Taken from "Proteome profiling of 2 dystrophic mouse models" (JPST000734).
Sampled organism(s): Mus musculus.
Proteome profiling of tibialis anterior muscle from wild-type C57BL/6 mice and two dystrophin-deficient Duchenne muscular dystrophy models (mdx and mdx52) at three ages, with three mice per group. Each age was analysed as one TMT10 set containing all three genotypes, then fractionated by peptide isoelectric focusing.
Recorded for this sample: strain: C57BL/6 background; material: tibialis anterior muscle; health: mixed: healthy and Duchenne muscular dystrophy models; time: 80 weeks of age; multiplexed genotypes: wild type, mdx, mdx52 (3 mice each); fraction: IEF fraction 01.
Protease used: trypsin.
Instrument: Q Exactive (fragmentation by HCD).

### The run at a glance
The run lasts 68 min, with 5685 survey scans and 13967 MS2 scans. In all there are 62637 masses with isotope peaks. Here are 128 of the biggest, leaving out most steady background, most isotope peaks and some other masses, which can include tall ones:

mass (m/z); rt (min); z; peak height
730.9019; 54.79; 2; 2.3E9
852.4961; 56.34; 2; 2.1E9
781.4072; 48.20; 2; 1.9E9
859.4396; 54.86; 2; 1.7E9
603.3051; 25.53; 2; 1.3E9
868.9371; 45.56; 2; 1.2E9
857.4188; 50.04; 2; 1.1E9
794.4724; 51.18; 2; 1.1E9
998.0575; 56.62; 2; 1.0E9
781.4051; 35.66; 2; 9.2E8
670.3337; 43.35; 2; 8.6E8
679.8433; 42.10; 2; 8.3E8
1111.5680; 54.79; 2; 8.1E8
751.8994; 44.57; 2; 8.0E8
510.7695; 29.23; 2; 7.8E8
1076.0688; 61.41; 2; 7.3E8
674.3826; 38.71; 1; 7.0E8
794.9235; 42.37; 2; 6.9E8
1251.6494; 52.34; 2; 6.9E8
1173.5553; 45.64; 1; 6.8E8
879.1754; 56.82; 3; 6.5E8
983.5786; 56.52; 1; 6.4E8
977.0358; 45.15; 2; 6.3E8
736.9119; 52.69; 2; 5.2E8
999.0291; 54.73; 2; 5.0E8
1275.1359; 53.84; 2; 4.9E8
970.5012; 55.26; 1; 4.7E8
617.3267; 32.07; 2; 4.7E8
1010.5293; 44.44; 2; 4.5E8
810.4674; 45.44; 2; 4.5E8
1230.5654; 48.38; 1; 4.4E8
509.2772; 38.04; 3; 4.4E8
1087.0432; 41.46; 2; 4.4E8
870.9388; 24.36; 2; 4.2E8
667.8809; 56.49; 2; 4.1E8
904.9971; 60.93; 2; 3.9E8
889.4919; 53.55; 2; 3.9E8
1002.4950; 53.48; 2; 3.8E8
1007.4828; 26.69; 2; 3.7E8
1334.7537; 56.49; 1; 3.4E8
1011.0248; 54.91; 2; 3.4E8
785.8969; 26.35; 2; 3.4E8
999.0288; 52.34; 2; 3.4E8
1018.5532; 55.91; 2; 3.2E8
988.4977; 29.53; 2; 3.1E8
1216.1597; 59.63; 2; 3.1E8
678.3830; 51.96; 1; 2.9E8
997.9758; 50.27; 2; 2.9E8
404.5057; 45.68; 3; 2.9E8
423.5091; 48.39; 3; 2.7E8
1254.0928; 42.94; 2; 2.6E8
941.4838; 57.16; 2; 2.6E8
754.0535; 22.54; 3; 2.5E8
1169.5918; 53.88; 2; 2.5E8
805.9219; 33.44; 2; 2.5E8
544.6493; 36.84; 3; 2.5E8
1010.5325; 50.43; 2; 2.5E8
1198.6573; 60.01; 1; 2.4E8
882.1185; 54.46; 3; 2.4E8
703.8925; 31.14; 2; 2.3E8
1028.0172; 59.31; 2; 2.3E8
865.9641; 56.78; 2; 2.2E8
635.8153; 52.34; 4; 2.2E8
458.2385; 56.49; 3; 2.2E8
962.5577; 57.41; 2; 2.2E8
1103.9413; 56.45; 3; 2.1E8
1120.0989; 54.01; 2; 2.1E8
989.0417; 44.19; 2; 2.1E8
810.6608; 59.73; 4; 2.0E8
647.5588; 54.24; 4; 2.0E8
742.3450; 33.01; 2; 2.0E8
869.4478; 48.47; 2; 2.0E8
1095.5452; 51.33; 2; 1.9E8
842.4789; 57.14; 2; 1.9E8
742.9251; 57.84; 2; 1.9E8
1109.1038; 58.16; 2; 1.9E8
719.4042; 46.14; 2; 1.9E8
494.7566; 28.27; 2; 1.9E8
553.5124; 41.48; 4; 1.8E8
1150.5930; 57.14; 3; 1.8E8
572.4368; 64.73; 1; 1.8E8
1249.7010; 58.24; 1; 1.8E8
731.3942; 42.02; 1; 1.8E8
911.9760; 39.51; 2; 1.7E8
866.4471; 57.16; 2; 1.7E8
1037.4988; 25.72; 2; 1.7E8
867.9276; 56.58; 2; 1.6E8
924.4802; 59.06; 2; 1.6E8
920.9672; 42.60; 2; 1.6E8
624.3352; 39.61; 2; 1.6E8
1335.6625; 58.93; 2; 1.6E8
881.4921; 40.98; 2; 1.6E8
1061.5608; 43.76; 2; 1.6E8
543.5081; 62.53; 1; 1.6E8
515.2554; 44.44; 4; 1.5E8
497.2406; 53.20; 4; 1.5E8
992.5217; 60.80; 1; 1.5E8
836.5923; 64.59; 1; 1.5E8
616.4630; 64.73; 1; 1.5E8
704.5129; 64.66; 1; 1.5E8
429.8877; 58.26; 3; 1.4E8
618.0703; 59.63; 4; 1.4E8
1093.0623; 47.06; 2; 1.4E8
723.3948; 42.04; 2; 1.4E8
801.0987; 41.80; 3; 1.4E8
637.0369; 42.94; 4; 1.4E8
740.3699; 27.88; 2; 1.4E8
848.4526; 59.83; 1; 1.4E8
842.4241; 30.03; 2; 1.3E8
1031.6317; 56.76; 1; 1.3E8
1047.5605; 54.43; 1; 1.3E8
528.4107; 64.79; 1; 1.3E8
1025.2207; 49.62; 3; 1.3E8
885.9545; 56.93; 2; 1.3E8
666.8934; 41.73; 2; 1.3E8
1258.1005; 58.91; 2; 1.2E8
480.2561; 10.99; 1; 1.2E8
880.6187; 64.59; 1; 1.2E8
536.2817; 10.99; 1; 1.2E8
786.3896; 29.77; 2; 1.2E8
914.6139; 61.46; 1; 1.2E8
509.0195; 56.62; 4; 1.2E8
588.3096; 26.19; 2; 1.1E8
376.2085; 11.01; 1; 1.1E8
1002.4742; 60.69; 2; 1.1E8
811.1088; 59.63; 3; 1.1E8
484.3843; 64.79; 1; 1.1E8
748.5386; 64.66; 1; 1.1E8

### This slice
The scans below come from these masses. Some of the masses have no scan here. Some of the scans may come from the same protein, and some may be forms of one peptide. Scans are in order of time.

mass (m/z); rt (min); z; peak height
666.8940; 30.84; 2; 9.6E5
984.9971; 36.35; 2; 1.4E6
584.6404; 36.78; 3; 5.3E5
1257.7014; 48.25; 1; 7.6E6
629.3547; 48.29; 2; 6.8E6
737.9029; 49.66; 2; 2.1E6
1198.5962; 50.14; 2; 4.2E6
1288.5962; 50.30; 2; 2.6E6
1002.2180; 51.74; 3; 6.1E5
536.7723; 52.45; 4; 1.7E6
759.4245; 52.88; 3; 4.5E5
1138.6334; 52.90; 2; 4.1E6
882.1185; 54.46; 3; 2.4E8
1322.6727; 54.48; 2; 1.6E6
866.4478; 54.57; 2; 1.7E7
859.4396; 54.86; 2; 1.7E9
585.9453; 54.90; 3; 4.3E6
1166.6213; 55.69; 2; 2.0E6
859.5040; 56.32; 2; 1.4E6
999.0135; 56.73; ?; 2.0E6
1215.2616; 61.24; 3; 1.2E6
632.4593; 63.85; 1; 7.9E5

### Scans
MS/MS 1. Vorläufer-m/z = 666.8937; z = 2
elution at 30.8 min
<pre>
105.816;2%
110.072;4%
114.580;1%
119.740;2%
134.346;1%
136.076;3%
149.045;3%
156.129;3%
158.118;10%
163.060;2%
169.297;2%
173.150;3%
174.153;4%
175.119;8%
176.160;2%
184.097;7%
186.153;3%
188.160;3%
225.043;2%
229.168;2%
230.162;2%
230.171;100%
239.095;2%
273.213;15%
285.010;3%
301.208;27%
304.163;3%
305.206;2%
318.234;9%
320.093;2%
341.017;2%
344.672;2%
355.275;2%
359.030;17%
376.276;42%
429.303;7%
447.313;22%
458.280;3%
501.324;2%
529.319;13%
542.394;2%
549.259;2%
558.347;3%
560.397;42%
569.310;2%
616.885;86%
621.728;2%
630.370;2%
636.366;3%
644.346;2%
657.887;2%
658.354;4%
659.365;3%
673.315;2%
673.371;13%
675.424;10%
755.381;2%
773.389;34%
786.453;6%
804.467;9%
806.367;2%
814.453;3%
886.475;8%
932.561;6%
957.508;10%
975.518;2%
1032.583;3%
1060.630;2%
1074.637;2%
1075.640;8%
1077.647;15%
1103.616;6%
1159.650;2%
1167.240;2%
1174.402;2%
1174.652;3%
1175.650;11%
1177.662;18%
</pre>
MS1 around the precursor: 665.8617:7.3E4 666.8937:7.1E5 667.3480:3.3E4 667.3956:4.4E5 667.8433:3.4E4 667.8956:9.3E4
Hits:
1. (+229.16)-AK(+100.02)EDLAK(+229.16) (very likely)
From: Myosin-4 (Myh4, Q5SX39) (or a close relative)
Annotated peaks: tag ion at 230.17; a1 at 273.21; b1 at 301.21; y1 at 376.28; y2-18 at 429.30; y2 at 447.31; a2 at 501.32; b2 at 529.32; y3 at 560.40; a3 at 630.37; parent-18^2 at 657.89; y4 at 675.42; b4-18 at 755.38; b4 at 773.39; y5-18 at 786.45; y5 at 804.47; b5 at 886.48; b6 at 957.51; y6 at 1032.58

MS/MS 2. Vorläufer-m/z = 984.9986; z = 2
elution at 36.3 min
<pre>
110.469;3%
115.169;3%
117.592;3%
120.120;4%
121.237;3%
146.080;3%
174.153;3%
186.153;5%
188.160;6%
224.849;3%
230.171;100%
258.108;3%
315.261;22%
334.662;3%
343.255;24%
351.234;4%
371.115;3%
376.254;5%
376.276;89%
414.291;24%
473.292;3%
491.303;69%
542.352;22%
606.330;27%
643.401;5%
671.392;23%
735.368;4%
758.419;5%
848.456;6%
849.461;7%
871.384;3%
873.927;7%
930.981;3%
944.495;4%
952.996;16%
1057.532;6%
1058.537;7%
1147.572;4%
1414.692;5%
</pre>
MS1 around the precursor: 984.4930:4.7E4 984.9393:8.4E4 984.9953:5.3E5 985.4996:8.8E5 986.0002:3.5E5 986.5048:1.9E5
Hits:
1. (+229.16)-LAQESTM(+15.99)DIEN(+0.98)DK(+229.16) (near certain)
From: Myosin-4 (Myh4, Q5SX39) (or a close relative)
Annotated peaks: tag ion at 230.17; int QE at 258.11; a1 at 315.26; b1 at 343.26; y1 at 376.28; b2 at 414.29; y2-18 at 473.29; y2 at 491.30; b3 at 542.35; y3 at 606.33; a4 at 643.40; b4 at 671.39; y4 at 735.37; b5 at 758.42; y5 at 848.46; parent-64^2 at 953.00; b8-64 at 1057.53; b8-64 M+1 at 1058.54; y8-64 at 1147.57; b11-64 at 1414.69

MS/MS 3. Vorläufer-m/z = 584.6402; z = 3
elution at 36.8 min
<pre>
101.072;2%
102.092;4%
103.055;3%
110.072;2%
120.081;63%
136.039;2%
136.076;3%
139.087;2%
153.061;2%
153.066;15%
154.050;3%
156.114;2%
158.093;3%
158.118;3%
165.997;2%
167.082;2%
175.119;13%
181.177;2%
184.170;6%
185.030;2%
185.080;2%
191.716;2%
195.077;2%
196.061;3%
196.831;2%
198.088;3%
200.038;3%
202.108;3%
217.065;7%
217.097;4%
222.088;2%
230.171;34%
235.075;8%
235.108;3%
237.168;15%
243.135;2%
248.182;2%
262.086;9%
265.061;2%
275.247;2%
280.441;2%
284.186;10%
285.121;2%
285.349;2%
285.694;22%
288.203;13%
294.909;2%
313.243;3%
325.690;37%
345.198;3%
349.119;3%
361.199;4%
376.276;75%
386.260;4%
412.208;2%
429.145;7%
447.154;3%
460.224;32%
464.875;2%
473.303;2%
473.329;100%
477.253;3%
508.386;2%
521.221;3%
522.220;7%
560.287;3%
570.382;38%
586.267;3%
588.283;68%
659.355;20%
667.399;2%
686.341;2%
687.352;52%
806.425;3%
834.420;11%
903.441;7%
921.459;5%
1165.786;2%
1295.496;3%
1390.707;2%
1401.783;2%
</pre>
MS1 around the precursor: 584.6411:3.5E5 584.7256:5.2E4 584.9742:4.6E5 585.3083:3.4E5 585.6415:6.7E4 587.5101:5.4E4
Hits:
1. (+229.16)-DDQVFSM(+15.99)NPPK(+229.16) (near certain)
From: Myosin-4 (Myh4, Q5SX39)
Annotated peaks: imm Q at 101.07; imm F at 120.08; int SM(+15.99)-18 at 217.07; int FS-18 at 217.10; tag ion at 230.17; int SM(+15.99) at 235.08; int FS at 235.11; y2^2 at 237.17; int M(+15.99)N at 262.09; y3^2 at 285.69; b1 at 345.20; int SM(+15.99)N at 349.12; y1 at 376.28; b2 at 460.22; y2 at 473.33; a3 at 560.29; y3 at 570.38; b3 at 588.28; a4 at 659.36; y4-17 at 667.40; b4 at 687.35; a5 at 806.43; b5 at 834.42; b6-18 at 903.44; b6 at 921.46

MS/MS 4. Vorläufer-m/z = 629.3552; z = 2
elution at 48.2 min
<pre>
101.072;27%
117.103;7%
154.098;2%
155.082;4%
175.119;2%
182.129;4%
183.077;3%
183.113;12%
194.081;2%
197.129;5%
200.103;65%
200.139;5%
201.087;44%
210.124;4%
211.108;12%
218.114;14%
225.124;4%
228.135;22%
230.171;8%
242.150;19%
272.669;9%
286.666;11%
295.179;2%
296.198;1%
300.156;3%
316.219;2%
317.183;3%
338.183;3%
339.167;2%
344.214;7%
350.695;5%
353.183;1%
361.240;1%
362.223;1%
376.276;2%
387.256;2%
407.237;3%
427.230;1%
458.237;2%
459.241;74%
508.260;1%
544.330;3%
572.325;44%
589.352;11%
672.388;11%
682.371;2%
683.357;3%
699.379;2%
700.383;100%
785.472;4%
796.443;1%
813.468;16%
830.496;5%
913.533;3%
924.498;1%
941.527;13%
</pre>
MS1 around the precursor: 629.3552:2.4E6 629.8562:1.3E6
Hits:
1. (+229.16)-NDLQLQVQA (near certain)
From: Myosin-4 (Myh4, Q5SX39) (or a close relative)
Annotated peaks: imm Q at 101.07; y2-18 at 200.10; int QV-28 at 200.14; y2-17 at 201.09; y2 at 218.11; int QV at 228.14; tag ion at 230.17; int LQ at 242.15; y3-17 at 300.16; a1 at 316.22; y3 at 317.18; b1 at 344.21; y4-18 at 427.23; b2 at 459.24; a3 at 544.33; b3 at 572.33; a4 at 672.39; b4-18 at 682.37; b4-17 at 683.36; b4 at 700.38; a5 at 785.47; b5-17 at 796.44; b5 at 813.47; a6 at 913.53; b6-17 at 924.50; b6 at 941.53

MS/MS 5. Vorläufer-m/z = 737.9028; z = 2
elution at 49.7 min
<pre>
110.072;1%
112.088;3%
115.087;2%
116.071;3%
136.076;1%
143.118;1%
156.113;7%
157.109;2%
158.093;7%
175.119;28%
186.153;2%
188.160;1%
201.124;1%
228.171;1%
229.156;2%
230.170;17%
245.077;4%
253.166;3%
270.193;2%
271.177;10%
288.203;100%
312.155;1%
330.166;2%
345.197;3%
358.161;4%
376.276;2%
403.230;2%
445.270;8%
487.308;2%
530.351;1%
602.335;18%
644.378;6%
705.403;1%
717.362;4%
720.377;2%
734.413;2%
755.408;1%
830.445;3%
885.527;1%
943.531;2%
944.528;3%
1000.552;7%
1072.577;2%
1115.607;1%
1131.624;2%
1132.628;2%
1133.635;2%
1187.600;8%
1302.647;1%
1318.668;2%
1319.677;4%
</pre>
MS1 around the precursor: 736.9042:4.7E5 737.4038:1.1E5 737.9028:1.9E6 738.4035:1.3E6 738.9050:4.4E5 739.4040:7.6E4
Hits:
1. (+229.16)-DSP(+15.99)TVVVEDLR (toss-up)
From: Arf-GAP with coiled-coil, ANK repeat and PH domain-containing protein 2 (Acap2, Q6ZQK5), if the peptide is right
Annotated peaks: imm R-17 at 112.09; y1-18 at 157.11; y1-17 at 158.09; y1 at 175.12; int TV at 201.12; tag ion at 230.17; int ED at 245.08; y2-18 at 270.19; y2-17 at 271.18; y2 at 288.20; b1 at 345.20; int EDL at 358.16; y3 at 403.23; b7 at 943.53; b8 at 1072.58; b9 at 1187.60

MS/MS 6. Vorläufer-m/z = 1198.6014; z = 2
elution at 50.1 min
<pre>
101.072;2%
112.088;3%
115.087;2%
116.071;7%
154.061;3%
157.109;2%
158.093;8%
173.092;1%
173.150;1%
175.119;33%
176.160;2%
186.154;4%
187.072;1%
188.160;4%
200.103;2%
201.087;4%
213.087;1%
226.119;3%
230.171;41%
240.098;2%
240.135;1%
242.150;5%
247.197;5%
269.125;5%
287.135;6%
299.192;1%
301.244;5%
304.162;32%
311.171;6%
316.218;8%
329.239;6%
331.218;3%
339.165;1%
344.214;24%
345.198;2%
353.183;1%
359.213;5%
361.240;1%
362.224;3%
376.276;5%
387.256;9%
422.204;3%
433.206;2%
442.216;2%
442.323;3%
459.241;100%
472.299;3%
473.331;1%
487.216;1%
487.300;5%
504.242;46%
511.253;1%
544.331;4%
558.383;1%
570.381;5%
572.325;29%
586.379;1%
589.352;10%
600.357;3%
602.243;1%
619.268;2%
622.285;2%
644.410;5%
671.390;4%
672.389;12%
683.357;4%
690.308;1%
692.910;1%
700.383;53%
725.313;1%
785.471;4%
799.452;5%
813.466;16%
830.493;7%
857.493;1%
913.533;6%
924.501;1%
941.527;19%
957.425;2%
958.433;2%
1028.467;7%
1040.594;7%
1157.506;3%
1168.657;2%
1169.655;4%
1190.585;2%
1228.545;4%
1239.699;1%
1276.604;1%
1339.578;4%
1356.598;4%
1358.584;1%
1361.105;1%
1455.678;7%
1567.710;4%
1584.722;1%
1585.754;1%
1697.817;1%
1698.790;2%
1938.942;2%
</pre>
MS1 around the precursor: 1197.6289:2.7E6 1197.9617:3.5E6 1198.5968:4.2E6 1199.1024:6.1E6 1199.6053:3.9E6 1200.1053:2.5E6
Compared with scan 4, this peptide measures about 1138.49 Da heavier. Shared peaks include scan 4's b1, b2, b3, b4, b5 and b6. Moved by the same mass: that scan's y2 to 1356.60 (y13 here), y3 to 1455.68 (y14 here).
Hits:
1. (+229.16)-NDLQLQVQAEAD(-18.01)GLADAEER (very likely)
From: Myosin-4 (Myh4, Q5SX39)
Annotated peaks: imm Q at 101.07; imm R-17 at 112.09; y1-18 at 157.11; y1-17 at 158.09; int AE-28 at 173.09; y1 at 175.12; int AD at 187.07; int QA at 200.10; int AE at 201.09; tag ion at 230.17; int LQ at 242.15; y2-17 at 287.14; y2 at 304.16; a1 at 316.22; int AD(-18.01)GL at 339.17; b1 at 344.21; y3 at 433.21; b2-17 at 442.22; b2 at 459.24; y4-17 at 487.22; y4 at 504.24; a3 at 544.33; b3 at 572.33; y5-17 at 602.24; y5 at 619.27; a4 at 672.39; b4-17 at 683.36; y6 at 690.31; b4 at 700.38; a5 at 785.47; b5 at 813.47; a6 at 913.53; b6-17 at 924.50; b6 at 941.53; y9 at 957.43; y9 M+1 at 958.43; y10 at 1028.47; b7 at 1040.59; y11 at 1157.51; b8 at 1168.66; y12 at 1228.55; b9 at 1239.70; y13-17 at 1339.58; y13 at 1356.60; y14 at 1455.68

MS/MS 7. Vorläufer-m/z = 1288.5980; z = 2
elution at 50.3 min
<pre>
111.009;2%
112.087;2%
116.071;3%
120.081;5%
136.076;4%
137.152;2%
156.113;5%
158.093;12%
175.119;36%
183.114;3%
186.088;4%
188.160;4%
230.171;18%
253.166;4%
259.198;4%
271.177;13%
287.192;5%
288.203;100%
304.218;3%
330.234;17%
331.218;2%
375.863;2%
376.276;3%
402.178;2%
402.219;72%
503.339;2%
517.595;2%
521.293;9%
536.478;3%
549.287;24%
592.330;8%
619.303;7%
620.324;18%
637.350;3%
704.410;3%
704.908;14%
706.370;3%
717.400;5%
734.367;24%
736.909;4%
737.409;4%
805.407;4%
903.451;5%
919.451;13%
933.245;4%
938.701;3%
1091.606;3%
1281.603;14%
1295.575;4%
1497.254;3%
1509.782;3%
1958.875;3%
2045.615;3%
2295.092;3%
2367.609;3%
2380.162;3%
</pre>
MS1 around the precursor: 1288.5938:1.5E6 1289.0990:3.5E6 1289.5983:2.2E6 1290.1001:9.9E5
Hits:
1. (+229.16)-GDFANANNFDNTYGQVSEDLR (near certain)
From: Fibrinogen alpha chain (Fga, E9PV24)
Annotated peaks: imm R-17 at 112.09; imm F at 120.08; imm Y at 136.08; y1-17 at 158.09; y1 at 175.12; int AN at 186.09; tag ion at 230.17; a1 at 259.20; y2-17 at 271.18; b1 at 287.19; y2 at 288.20; b2 at 402.22; a3 at 521.29; b3 at 549.29; a4 at 592.33; y5 at 619.30; b4 at 620.32; a5 at 706.37; b5 at 734.37; b6 at 805.41; y8 at 903.45; b7 at 919.45; y11 at 1281.60; b10 at 1295.58

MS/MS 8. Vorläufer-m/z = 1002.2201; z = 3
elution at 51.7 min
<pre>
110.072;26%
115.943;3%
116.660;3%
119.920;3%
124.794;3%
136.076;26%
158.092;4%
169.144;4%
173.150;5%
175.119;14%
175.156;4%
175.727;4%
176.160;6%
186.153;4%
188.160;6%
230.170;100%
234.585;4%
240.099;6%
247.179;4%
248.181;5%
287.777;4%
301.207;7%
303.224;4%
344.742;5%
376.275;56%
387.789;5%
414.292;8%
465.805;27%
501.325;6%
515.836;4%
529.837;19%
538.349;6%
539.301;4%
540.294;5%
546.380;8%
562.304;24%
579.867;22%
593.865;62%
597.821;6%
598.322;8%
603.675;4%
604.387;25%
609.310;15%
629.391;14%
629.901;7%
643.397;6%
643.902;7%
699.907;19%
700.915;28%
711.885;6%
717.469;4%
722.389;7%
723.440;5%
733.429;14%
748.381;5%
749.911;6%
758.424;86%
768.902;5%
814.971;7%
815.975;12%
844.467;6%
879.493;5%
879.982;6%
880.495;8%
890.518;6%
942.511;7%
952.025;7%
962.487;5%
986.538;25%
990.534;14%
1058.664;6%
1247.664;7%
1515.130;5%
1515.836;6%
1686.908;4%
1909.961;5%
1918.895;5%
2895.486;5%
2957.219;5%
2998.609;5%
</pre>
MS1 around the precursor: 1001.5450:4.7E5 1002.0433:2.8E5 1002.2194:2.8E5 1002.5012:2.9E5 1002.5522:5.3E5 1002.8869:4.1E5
Hits:
1. (+229.16)-TK(+229.16)LEQQVDDLEGSLEQEK(+100.02)K(+229.16) (very likely)
From: Myosin-4 (Myh4, Q5SX39) (or a close relative)
Annotated peaks: tag ion at 230.17; a1 at 303.22; b2^2 at 344.74; y1 at 376.28; b4^2 at 465.81; b5^2 at 529.84; b6^2 at 593.87; y2 at 604.39; b7^2 at 643.40; b7^2 M+1 at 643.90; b8^2 at 700.92; y3 at 733.43; b9-17^2 at 749.91; b9^2 at 758.42; b10^2 at 814.97; y4-17 at 844.47; b11^2 at 879.49; b13-18^2 at 942.51; y5 at 990.53; b5 at 1058.66; y8 at 1247.66; b9 at 1515.84

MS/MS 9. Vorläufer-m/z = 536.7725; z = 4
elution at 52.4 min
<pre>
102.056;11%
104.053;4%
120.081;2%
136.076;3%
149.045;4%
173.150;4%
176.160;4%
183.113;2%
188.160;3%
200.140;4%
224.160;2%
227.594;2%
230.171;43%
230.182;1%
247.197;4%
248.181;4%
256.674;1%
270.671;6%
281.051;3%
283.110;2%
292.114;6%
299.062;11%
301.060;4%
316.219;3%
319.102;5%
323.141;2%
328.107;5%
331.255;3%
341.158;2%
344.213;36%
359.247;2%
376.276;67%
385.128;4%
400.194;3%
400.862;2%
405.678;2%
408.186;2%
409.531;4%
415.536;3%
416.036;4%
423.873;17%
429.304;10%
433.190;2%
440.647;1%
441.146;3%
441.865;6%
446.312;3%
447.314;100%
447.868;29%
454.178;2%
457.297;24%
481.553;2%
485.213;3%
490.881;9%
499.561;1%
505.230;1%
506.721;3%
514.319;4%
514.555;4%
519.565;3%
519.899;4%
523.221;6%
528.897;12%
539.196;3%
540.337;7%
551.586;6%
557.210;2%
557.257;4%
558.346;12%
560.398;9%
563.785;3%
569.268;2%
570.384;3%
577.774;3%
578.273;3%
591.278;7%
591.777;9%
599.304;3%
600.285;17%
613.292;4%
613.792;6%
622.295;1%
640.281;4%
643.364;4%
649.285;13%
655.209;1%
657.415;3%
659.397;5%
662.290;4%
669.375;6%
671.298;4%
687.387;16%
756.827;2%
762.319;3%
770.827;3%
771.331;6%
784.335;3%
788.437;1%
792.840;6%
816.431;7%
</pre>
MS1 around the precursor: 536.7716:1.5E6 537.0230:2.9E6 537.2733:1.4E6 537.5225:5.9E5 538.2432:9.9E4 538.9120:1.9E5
Hits:
1. (+229.16)-NLTEEMAGLDENIAK(+229.16), carrying a calcium ion in place of two protons (+37.947 Da) at an undetermined site (very likely)
From: Myosin-4 (Myh4, Q5SX39) (or a close relative)
Annotated peaks: imm E at 102.06; imm M at 104.05; y2^2 at 224.16; tag ion at 230.17; a1 at 316.22; b1 at 344.21; y1-17 at 359.25; y1 at 376.28; a2 at 429.30; y2 at 447.31; b2 at 457.30; b3-18 at 540.34; b3 at 558.35; y3 at 560.40; y8^2 at 563.79; y9^2 at 599.30; y4-17 at 657.42; a4 at 659.40; b4-18 at 669.38; b4 at 687.39; a5 at 788.44; b5 at 816.43

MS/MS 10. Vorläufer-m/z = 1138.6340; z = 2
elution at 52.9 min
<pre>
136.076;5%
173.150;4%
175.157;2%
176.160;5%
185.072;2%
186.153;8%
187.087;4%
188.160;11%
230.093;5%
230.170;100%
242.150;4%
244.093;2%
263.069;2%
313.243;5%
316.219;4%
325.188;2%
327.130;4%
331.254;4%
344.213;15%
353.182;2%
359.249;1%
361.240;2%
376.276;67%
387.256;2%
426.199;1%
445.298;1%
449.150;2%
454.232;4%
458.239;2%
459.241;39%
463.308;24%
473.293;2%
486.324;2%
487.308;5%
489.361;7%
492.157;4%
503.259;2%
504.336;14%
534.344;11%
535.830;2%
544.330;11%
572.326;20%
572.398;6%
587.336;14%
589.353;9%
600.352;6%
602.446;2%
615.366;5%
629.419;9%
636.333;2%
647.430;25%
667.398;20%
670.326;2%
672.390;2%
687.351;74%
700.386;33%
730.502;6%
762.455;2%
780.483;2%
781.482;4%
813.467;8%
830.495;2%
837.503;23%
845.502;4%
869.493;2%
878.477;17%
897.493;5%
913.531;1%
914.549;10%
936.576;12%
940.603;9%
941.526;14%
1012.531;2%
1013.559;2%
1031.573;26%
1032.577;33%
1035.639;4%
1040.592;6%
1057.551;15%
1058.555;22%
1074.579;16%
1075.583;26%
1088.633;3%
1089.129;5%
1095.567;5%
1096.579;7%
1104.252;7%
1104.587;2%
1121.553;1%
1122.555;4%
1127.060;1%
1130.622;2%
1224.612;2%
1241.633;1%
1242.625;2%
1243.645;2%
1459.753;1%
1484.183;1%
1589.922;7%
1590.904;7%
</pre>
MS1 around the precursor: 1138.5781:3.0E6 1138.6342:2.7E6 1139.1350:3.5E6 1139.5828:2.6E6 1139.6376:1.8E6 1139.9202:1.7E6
Hits:
1. (+229.16)-NK(+100.02)DPLNETVVGLYQK(+229.16) (very likely)
From: Myosin-4 (Myh4, Q5SX39) (or a close relative)
Annotated peaks: imm Y at 136.08; tag ion at 230.17; a1 at 316.22; int PLN at 325.19; b1 at 344.21; y1-17 at 359.25; y1 at 376.28; int PLNE at 454.23; y2-18 at 486.32; y2-17 at 487.31; y2 at 504.34; a2 at 544.33; b2 at 572.33; y3 at 667.40; b3-17 at 670.33; b3 at 687.35; y4 at 780.48; y5 at 837.50; a5 at 869.49; b5 at 897.49; y6 at 936.58; y7 at 1035.64; b7-18 at 1122.56; b8-17 at 1224.61; b8 at 1241.63; y12 at 1589.92

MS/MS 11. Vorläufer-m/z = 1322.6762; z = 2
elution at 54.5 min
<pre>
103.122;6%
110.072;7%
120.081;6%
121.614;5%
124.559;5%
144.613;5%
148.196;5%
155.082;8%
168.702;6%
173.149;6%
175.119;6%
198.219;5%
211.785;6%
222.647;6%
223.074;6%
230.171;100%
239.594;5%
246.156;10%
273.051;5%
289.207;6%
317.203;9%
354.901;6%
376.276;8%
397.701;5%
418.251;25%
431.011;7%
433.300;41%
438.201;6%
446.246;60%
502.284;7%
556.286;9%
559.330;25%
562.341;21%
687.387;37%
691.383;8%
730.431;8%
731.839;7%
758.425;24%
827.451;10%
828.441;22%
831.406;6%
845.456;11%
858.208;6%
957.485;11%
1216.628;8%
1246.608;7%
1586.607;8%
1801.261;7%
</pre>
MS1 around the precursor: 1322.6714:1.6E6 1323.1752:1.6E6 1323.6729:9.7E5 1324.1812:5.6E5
Hits:
1. (+229.16)-SELQASLEEAEASLEHEEGK(+229.16) (near certain)
From: Myosin-4 (Myh4, Q5SX39)
Annotated peaks: imm H at 110.07; tag ion at 230.17; a1 at 289.21; b1 at 317.20; y1 at 376.28; a2 at 418.25; y2 at 433.30; b2 at 446.25; b3 at 559.33; y3 at 562.34; b4 at 687.39; y4 at 691.38; a5 at 730.43; b5 at 758.43; b6-18 at 827.45; y5 at 828.44; b6 at 845.46; y6 at 957.49; b9 at 1216.63

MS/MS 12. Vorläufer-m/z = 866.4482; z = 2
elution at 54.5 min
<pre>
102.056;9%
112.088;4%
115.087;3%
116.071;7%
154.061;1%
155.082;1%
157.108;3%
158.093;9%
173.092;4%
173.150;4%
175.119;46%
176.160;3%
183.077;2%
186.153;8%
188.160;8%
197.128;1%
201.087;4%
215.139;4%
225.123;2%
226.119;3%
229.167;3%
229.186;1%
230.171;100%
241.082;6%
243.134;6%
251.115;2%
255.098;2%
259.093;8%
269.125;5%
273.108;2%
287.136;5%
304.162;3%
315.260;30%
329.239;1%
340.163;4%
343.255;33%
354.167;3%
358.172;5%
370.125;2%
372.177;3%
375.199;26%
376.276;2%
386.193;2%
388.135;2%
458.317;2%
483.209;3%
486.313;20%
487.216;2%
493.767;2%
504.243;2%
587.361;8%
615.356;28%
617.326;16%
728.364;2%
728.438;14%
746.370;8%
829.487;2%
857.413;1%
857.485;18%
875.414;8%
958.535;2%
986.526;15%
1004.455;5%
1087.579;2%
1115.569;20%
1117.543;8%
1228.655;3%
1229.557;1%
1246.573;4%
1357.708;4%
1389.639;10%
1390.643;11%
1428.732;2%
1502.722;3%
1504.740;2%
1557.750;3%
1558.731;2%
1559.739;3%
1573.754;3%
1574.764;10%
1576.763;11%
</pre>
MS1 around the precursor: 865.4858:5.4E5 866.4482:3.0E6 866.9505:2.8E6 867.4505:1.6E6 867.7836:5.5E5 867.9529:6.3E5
Hits:
1. (+229.16)-IE(+14.02)ELEEEIEAER (toss-up)
2. (+229.16)-IE(+14.02)ELEEELEAER (toss-up)
Mass alone cannot separate the I and L versions.
From: Myosin-4 (Myh4, Q5SX39) (or a close relative)
Annotated peaks (top candidate): imm E at 102.06; imm R-17 at 112.09; y1-18 at 157.11; y1-17 at 158.09; int EA-28 at 173.09; y1 at 175.12; int EA-18 at 183.08; int EA at 201.09; int EL-28 at 215.14; int EL-18 at 225.12; tag ion at 230.17; int EE-18 at 241.08; int EL at 243.13; int E(+14.02)E-18 at 255.10; int EE at 259.09; int E(+14.02)E at 273.11; y2-17 at 287.14; y2 at 304.16; a1 at 315.26; b1 at 343.26; int ELE-18 at 354.17; y3-17 at 358.17; int EEE-18 at 370.13; int ELE at 372.18; y3 at 375.20; int E(+14.02)EL at 386.19; int EEE at 388.14; a2 at 458.32; b2 at 486.31; y4-17 at 487.22; y4 at 504.24; a3 at 587.36; b3 at 615.36; y5 at 617.33; y6-18 at 728.36; b4 at 728.44; y6 at 746.37; a5 at 829.49; b5 at 857.49; y7 at 875.41; a6 at 958.54; b6 at 986.53; y8 at 1004.46; a7 at 1087.58; b7 at 1115.57; y9 at 1117.54; b8 at 1228.66; y10-17 at 1229.56; y10 at 1246.57; b9 at 1357.71; y11 at 1389.64; y11 M+1 at 1390.64; b10 at 1428.73

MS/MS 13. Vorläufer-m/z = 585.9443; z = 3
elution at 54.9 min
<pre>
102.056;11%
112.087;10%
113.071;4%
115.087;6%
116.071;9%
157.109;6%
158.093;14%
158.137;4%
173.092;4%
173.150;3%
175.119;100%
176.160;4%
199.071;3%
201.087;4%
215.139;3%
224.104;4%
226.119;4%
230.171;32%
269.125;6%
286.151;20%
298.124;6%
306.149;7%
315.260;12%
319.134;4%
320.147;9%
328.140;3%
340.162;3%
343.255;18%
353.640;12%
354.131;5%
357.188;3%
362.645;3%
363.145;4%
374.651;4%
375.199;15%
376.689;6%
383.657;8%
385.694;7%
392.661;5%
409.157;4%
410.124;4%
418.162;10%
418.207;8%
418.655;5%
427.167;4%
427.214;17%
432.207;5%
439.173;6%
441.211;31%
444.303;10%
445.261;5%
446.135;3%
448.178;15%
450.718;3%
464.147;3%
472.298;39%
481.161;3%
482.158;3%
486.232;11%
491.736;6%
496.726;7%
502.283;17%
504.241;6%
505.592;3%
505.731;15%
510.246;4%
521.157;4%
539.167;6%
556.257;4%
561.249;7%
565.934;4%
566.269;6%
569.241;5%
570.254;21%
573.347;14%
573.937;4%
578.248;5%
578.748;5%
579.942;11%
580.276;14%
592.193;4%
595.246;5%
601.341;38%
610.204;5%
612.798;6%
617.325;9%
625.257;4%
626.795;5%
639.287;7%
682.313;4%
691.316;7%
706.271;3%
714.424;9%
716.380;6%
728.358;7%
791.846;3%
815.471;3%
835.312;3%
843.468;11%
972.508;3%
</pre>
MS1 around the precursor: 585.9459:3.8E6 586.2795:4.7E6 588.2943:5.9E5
Hits: no reliable match

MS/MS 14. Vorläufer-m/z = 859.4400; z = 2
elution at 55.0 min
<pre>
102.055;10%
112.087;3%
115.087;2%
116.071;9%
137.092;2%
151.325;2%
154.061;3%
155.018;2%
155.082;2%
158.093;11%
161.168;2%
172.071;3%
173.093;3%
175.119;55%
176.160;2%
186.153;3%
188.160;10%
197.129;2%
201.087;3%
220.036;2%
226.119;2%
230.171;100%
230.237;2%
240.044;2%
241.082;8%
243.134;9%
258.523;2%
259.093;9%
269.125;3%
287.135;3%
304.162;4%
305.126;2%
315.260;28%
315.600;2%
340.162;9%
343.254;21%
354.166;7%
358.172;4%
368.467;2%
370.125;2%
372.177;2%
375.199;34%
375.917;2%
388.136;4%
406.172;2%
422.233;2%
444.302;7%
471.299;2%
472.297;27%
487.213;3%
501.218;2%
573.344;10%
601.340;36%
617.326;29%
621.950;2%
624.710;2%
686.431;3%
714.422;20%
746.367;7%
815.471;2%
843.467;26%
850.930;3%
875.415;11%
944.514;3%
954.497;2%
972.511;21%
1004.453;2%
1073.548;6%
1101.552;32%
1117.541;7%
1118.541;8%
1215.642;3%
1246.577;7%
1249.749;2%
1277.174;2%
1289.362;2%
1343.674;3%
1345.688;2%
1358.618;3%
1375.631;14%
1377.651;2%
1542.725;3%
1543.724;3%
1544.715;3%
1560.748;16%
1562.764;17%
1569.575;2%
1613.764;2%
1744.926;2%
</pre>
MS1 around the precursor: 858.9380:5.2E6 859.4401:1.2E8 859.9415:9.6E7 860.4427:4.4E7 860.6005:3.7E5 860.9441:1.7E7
Hits:
1. (+229.16)-IEELEEEIEAER (toss-up)
2. (+229.16)-IEELEEELEAER (toss-up)
Mass alone cannot separate the I and L versions.
From: Myosin-4 (Myh4, Q5SX39) (or a close relative)
Annotated peaks (top candidate): imm E at 102.06; imm R-17 at 112.09; y1-17 at 158.09; int EA-28 at 173.09; y1 at 175.12; int EA at 201.09; tag ion at 230.17; int EE-18 at 241.08; int EL at 243.13; int EE at 259.09; y2-17 at 287.14; y2 at 304.16; a1 at 315.26; b1 at 343.25; int EEL-18 at 354.17; y3-17 at 358.17; int EEE-18 at 370.13; int EEL at 372.18; y3 at 375.20; int EEE at 388.14; a2 at 444.30; b2 at 472.30; y4-17 at 487.21; int EELE at 501.22; a3 at 573.34; b3 at 601.34; y5 at 617.33; a4 at 686.43; b4 at 714.42; y6 at 746.37; a5 at 815.47; b5 at 843.47; parent-17^2 at 850.93; y7 at 875.42; a6 at 944.51; b6-18 at 954.50; b6 at 972.51; y8 at 1004.45; b7 at 1101.55; y9 at 1117.54; y9 M+1 at 1118.54; y10 at 1246.58; b9 at 1343.67; y11 at 1375.63

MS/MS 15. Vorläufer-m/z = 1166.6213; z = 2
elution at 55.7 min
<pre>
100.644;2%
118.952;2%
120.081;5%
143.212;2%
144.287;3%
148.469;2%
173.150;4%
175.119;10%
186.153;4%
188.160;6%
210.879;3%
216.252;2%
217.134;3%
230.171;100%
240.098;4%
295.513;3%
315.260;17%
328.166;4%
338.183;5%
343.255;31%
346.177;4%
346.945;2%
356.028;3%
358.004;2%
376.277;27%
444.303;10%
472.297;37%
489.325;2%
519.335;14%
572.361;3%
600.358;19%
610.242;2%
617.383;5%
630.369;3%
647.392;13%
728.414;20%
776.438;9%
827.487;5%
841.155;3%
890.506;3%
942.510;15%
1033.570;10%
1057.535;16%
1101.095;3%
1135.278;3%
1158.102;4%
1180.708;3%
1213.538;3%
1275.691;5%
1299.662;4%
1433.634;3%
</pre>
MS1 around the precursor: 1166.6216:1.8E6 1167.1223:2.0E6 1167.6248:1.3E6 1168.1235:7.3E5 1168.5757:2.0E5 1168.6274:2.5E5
Hits:
1. (+229.16)-LEQQVDDLEGSLEQE(+14.02)K(+229.16) (very likely)
From: Myosin-4 (Myh4, Q5SX39) (or a close relative)
Annotated peaks: tag ion at 230.17; a1 at 315.26; b1 at 343.26; y1 at 376.28; a2 at 444.30; b2 at 472.30; y2 at 519.34; a3 at 572.36; b3 at 600.36; y3-17 at 630.37; y3 at 647.39; b4 at 728.41; y4 at 776.44; b5 at 827.49; b6 at 942.51; y7 at 1033.57; b7 at 1057.54; parent-17^2 at 1158.10; y9 at 1275.69; b9 at 1299.66

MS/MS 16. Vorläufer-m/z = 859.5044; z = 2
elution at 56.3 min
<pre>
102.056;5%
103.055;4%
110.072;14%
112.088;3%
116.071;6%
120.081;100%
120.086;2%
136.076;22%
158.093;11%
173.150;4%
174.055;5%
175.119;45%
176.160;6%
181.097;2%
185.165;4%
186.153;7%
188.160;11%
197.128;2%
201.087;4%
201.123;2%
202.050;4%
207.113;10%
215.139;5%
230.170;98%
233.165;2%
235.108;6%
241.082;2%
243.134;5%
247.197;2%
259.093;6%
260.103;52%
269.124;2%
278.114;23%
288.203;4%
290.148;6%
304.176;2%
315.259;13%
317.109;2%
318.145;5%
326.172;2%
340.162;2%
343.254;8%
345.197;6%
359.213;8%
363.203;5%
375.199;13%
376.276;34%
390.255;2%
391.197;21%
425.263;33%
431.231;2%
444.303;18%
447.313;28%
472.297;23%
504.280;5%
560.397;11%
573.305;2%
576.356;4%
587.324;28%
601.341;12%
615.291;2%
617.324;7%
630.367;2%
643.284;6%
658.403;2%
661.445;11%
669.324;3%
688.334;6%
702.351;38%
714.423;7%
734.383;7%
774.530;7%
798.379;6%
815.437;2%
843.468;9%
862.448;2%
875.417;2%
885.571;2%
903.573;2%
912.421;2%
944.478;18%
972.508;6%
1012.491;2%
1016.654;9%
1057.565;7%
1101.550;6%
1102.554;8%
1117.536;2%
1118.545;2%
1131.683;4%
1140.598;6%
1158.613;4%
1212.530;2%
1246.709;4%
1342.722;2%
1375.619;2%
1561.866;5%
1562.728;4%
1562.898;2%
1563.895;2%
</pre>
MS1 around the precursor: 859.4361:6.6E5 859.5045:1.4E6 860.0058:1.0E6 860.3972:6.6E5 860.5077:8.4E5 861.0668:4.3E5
Hits: unknown

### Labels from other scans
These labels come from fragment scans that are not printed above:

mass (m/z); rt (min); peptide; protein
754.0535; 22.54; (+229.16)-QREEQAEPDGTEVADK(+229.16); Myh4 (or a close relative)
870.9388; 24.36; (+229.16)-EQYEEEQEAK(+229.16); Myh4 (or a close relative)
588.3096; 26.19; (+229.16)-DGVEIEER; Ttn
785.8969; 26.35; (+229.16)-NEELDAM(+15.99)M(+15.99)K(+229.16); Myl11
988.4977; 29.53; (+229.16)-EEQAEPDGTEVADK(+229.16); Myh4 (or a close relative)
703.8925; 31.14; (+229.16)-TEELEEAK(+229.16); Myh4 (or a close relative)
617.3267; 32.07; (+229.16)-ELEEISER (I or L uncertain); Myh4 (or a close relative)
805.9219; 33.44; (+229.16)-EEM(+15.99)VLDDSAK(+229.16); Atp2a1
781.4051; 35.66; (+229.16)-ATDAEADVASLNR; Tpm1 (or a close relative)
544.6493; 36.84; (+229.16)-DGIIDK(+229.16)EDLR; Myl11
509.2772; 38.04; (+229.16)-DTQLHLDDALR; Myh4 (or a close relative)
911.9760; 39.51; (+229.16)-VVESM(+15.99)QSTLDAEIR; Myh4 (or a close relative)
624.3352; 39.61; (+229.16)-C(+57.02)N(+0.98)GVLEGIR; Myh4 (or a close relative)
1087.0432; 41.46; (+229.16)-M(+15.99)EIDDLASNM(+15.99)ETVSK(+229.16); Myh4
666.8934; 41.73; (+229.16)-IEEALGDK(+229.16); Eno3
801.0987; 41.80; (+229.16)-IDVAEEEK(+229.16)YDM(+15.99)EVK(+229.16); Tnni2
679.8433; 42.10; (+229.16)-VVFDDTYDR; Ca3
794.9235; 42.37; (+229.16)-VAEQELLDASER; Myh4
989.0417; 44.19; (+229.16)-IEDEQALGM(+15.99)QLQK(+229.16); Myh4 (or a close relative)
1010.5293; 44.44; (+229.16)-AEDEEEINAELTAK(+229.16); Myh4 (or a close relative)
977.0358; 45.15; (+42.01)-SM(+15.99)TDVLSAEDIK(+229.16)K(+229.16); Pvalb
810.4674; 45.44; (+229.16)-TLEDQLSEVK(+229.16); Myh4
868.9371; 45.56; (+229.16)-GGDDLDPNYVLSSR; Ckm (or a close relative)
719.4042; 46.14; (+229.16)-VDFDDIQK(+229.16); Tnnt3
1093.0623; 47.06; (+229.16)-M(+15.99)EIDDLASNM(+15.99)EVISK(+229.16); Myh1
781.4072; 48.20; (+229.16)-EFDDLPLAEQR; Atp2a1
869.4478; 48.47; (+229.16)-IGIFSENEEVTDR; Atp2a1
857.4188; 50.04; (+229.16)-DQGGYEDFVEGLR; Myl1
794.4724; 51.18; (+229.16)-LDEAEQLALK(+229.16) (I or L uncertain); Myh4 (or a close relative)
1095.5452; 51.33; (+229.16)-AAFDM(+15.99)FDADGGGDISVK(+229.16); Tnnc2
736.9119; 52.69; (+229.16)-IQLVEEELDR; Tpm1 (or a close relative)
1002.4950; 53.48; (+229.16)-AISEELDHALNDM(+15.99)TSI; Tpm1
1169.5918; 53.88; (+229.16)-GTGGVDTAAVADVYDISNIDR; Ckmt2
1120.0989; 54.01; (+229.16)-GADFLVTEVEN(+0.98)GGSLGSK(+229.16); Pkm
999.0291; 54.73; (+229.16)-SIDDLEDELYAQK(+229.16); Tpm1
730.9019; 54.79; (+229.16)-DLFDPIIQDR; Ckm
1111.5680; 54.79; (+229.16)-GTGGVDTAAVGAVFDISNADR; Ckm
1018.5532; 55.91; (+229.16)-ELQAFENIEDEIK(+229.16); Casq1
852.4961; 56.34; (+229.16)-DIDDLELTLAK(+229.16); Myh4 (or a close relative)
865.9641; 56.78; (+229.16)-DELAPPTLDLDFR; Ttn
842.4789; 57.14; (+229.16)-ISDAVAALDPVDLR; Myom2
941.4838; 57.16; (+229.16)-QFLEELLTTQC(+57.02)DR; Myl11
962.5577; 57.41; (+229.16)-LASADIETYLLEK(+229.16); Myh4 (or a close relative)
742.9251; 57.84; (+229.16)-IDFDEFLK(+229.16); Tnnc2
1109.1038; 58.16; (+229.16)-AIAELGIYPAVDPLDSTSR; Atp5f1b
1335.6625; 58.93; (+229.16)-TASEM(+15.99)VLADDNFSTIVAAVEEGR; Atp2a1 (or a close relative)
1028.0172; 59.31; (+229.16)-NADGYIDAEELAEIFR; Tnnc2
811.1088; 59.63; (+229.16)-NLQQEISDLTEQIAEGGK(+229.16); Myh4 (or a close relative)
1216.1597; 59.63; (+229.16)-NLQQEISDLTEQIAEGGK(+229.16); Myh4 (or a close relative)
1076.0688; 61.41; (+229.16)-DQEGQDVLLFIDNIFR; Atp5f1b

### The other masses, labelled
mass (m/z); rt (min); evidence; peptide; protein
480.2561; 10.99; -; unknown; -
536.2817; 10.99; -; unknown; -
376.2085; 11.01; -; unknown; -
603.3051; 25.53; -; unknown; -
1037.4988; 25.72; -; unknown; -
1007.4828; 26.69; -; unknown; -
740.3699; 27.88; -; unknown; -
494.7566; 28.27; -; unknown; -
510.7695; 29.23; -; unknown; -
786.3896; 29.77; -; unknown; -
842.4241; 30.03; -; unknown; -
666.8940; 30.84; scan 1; (+229.16)-AK(+100.02)EDLAK(+229.16); Myh4 (or a close relative)
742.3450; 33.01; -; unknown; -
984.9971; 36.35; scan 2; (+229.16)-LAQESTM(+15.99)DIEN(+0.98)DK(+229.16); Myh4 (or a close relative)
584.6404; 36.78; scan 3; (+229.16)-DDQVFSM(+15.99)NPPK(+229.16); Myh4
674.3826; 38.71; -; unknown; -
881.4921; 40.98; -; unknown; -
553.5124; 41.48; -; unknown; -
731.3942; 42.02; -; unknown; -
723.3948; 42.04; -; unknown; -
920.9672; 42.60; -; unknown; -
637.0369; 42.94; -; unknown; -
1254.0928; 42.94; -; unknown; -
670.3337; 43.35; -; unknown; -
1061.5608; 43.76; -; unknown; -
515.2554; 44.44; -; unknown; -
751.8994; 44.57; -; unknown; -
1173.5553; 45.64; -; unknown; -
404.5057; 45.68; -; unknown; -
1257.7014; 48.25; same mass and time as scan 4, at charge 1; (+229.16)-NDLQLQVQA; Myh4 (or a close relative)
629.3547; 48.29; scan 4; (+229.16)-NDLQLQVQA; Myh4 (or a close relative)
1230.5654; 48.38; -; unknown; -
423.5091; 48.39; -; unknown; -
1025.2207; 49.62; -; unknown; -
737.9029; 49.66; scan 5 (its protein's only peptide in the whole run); (+229.16)-DSP(+15.99)TVVVEDLR (uncertain); Acap2, if the peptide is right (rests on one peptide)
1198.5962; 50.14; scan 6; (+229.16)-NDLQLQVQAEAD(-18.01)GLADAEER; Myh4
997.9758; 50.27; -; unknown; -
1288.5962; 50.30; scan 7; (+229.16)-GDFANANNFDNTYGQVSEDLR; Fga
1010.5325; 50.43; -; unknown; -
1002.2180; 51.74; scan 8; (+229.16)-TK(+229.16)LEQQVDDLEGSLEQEK(+100.02)K(+229.16); Myh4 (or a close relative)
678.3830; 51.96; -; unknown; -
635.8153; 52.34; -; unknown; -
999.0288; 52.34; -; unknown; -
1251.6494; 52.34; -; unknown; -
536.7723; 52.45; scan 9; (+229.16)-NLTEEMAGLDENIAK(+229.16) and a calcium ion in place of two protons (+37.947 Da), position not fixed by the fragments; Myh4 (or a close relative)
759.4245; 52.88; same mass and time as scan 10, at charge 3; (+229.16)-NK(+100.02)DPLNETVVGLYQK(+229.16); Myh4 (or a close relative)
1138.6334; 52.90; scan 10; (+229.16)-NK(+100.02)DPLNETVVGLYQK(+229.16); Myh4 (or a close relative)
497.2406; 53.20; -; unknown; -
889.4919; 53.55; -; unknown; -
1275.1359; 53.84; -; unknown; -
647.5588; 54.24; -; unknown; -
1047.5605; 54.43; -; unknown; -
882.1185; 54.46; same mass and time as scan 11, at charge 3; (+229.16)-SELQASLEEAEASLEHEEGK(+229.16); Myh4
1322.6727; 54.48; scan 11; (+229.16)-SELQASLEEAEASLEHEEGK(+229.16); Myh4
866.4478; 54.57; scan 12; (+229.16)-IE(+14.02)ELEEEIEAER (I or L uncertain); Myh4 (or a close relative)
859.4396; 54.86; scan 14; (+229.16)-IEELEEEIEAER (I or L uncertain); Myh4 (or a close relative)
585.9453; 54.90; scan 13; unknown; -
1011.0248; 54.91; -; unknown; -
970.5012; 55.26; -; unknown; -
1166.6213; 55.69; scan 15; (+229.16)-LEQQVDDLEGSLEQE(+14.02)K(+229.16); Myh4 (or a close relative)
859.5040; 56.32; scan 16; unknown; -
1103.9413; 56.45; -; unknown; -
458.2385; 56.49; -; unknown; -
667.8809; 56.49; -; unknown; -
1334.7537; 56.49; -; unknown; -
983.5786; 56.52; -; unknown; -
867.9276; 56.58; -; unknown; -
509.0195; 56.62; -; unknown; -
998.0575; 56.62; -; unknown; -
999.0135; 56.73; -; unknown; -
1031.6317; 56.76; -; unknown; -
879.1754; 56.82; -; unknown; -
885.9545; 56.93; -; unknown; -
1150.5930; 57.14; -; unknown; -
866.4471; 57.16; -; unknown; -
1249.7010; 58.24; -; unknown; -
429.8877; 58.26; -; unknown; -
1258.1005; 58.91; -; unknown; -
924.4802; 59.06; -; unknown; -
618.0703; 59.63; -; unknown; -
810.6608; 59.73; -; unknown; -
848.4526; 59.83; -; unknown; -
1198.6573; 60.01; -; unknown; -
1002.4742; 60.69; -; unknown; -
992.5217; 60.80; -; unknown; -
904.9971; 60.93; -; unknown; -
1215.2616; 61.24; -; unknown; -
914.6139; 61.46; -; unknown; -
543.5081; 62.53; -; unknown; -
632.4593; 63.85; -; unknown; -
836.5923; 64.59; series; likely an ethoxylated polymer, one of a series with steps of C2H4O; -
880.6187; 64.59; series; likely an ethoxylated polymer, one of a series with steps of C2H4O; -
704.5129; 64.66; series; likely an ethoxylated polymer, one of a series with steps of C2H4O; -
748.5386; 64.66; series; likely an ethoxylated polymer, one of a series with steps of C2H4O; -
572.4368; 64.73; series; likely an ethoxylated polymer, one of a series with steps of C2H4O; -
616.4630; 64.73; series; likely an ethoxylated polymer, one of a series with steps of C2H4O; -
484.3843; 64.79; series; likely an ethoxylated polymer, one of a series with steps of C2H4O; -
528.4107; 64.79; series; likely an ethoxylated polymer, one of a series with steps of C2H4O; -

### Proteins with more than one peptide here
- Scans 1, 2, 3, 4, 6, 8, 9, 10, 11, 12, 14 and 15: 11 peptides of Myosin-4 (Myh4, Q5SX39). These scans cover residues 74-84, 600-614, 863-869, 889-908, 981-995, 1029-1047, 1065-1077, 1119-1130 and 1542-1561 of its 1939 residues. 8 of the peptides could also come from a close relative.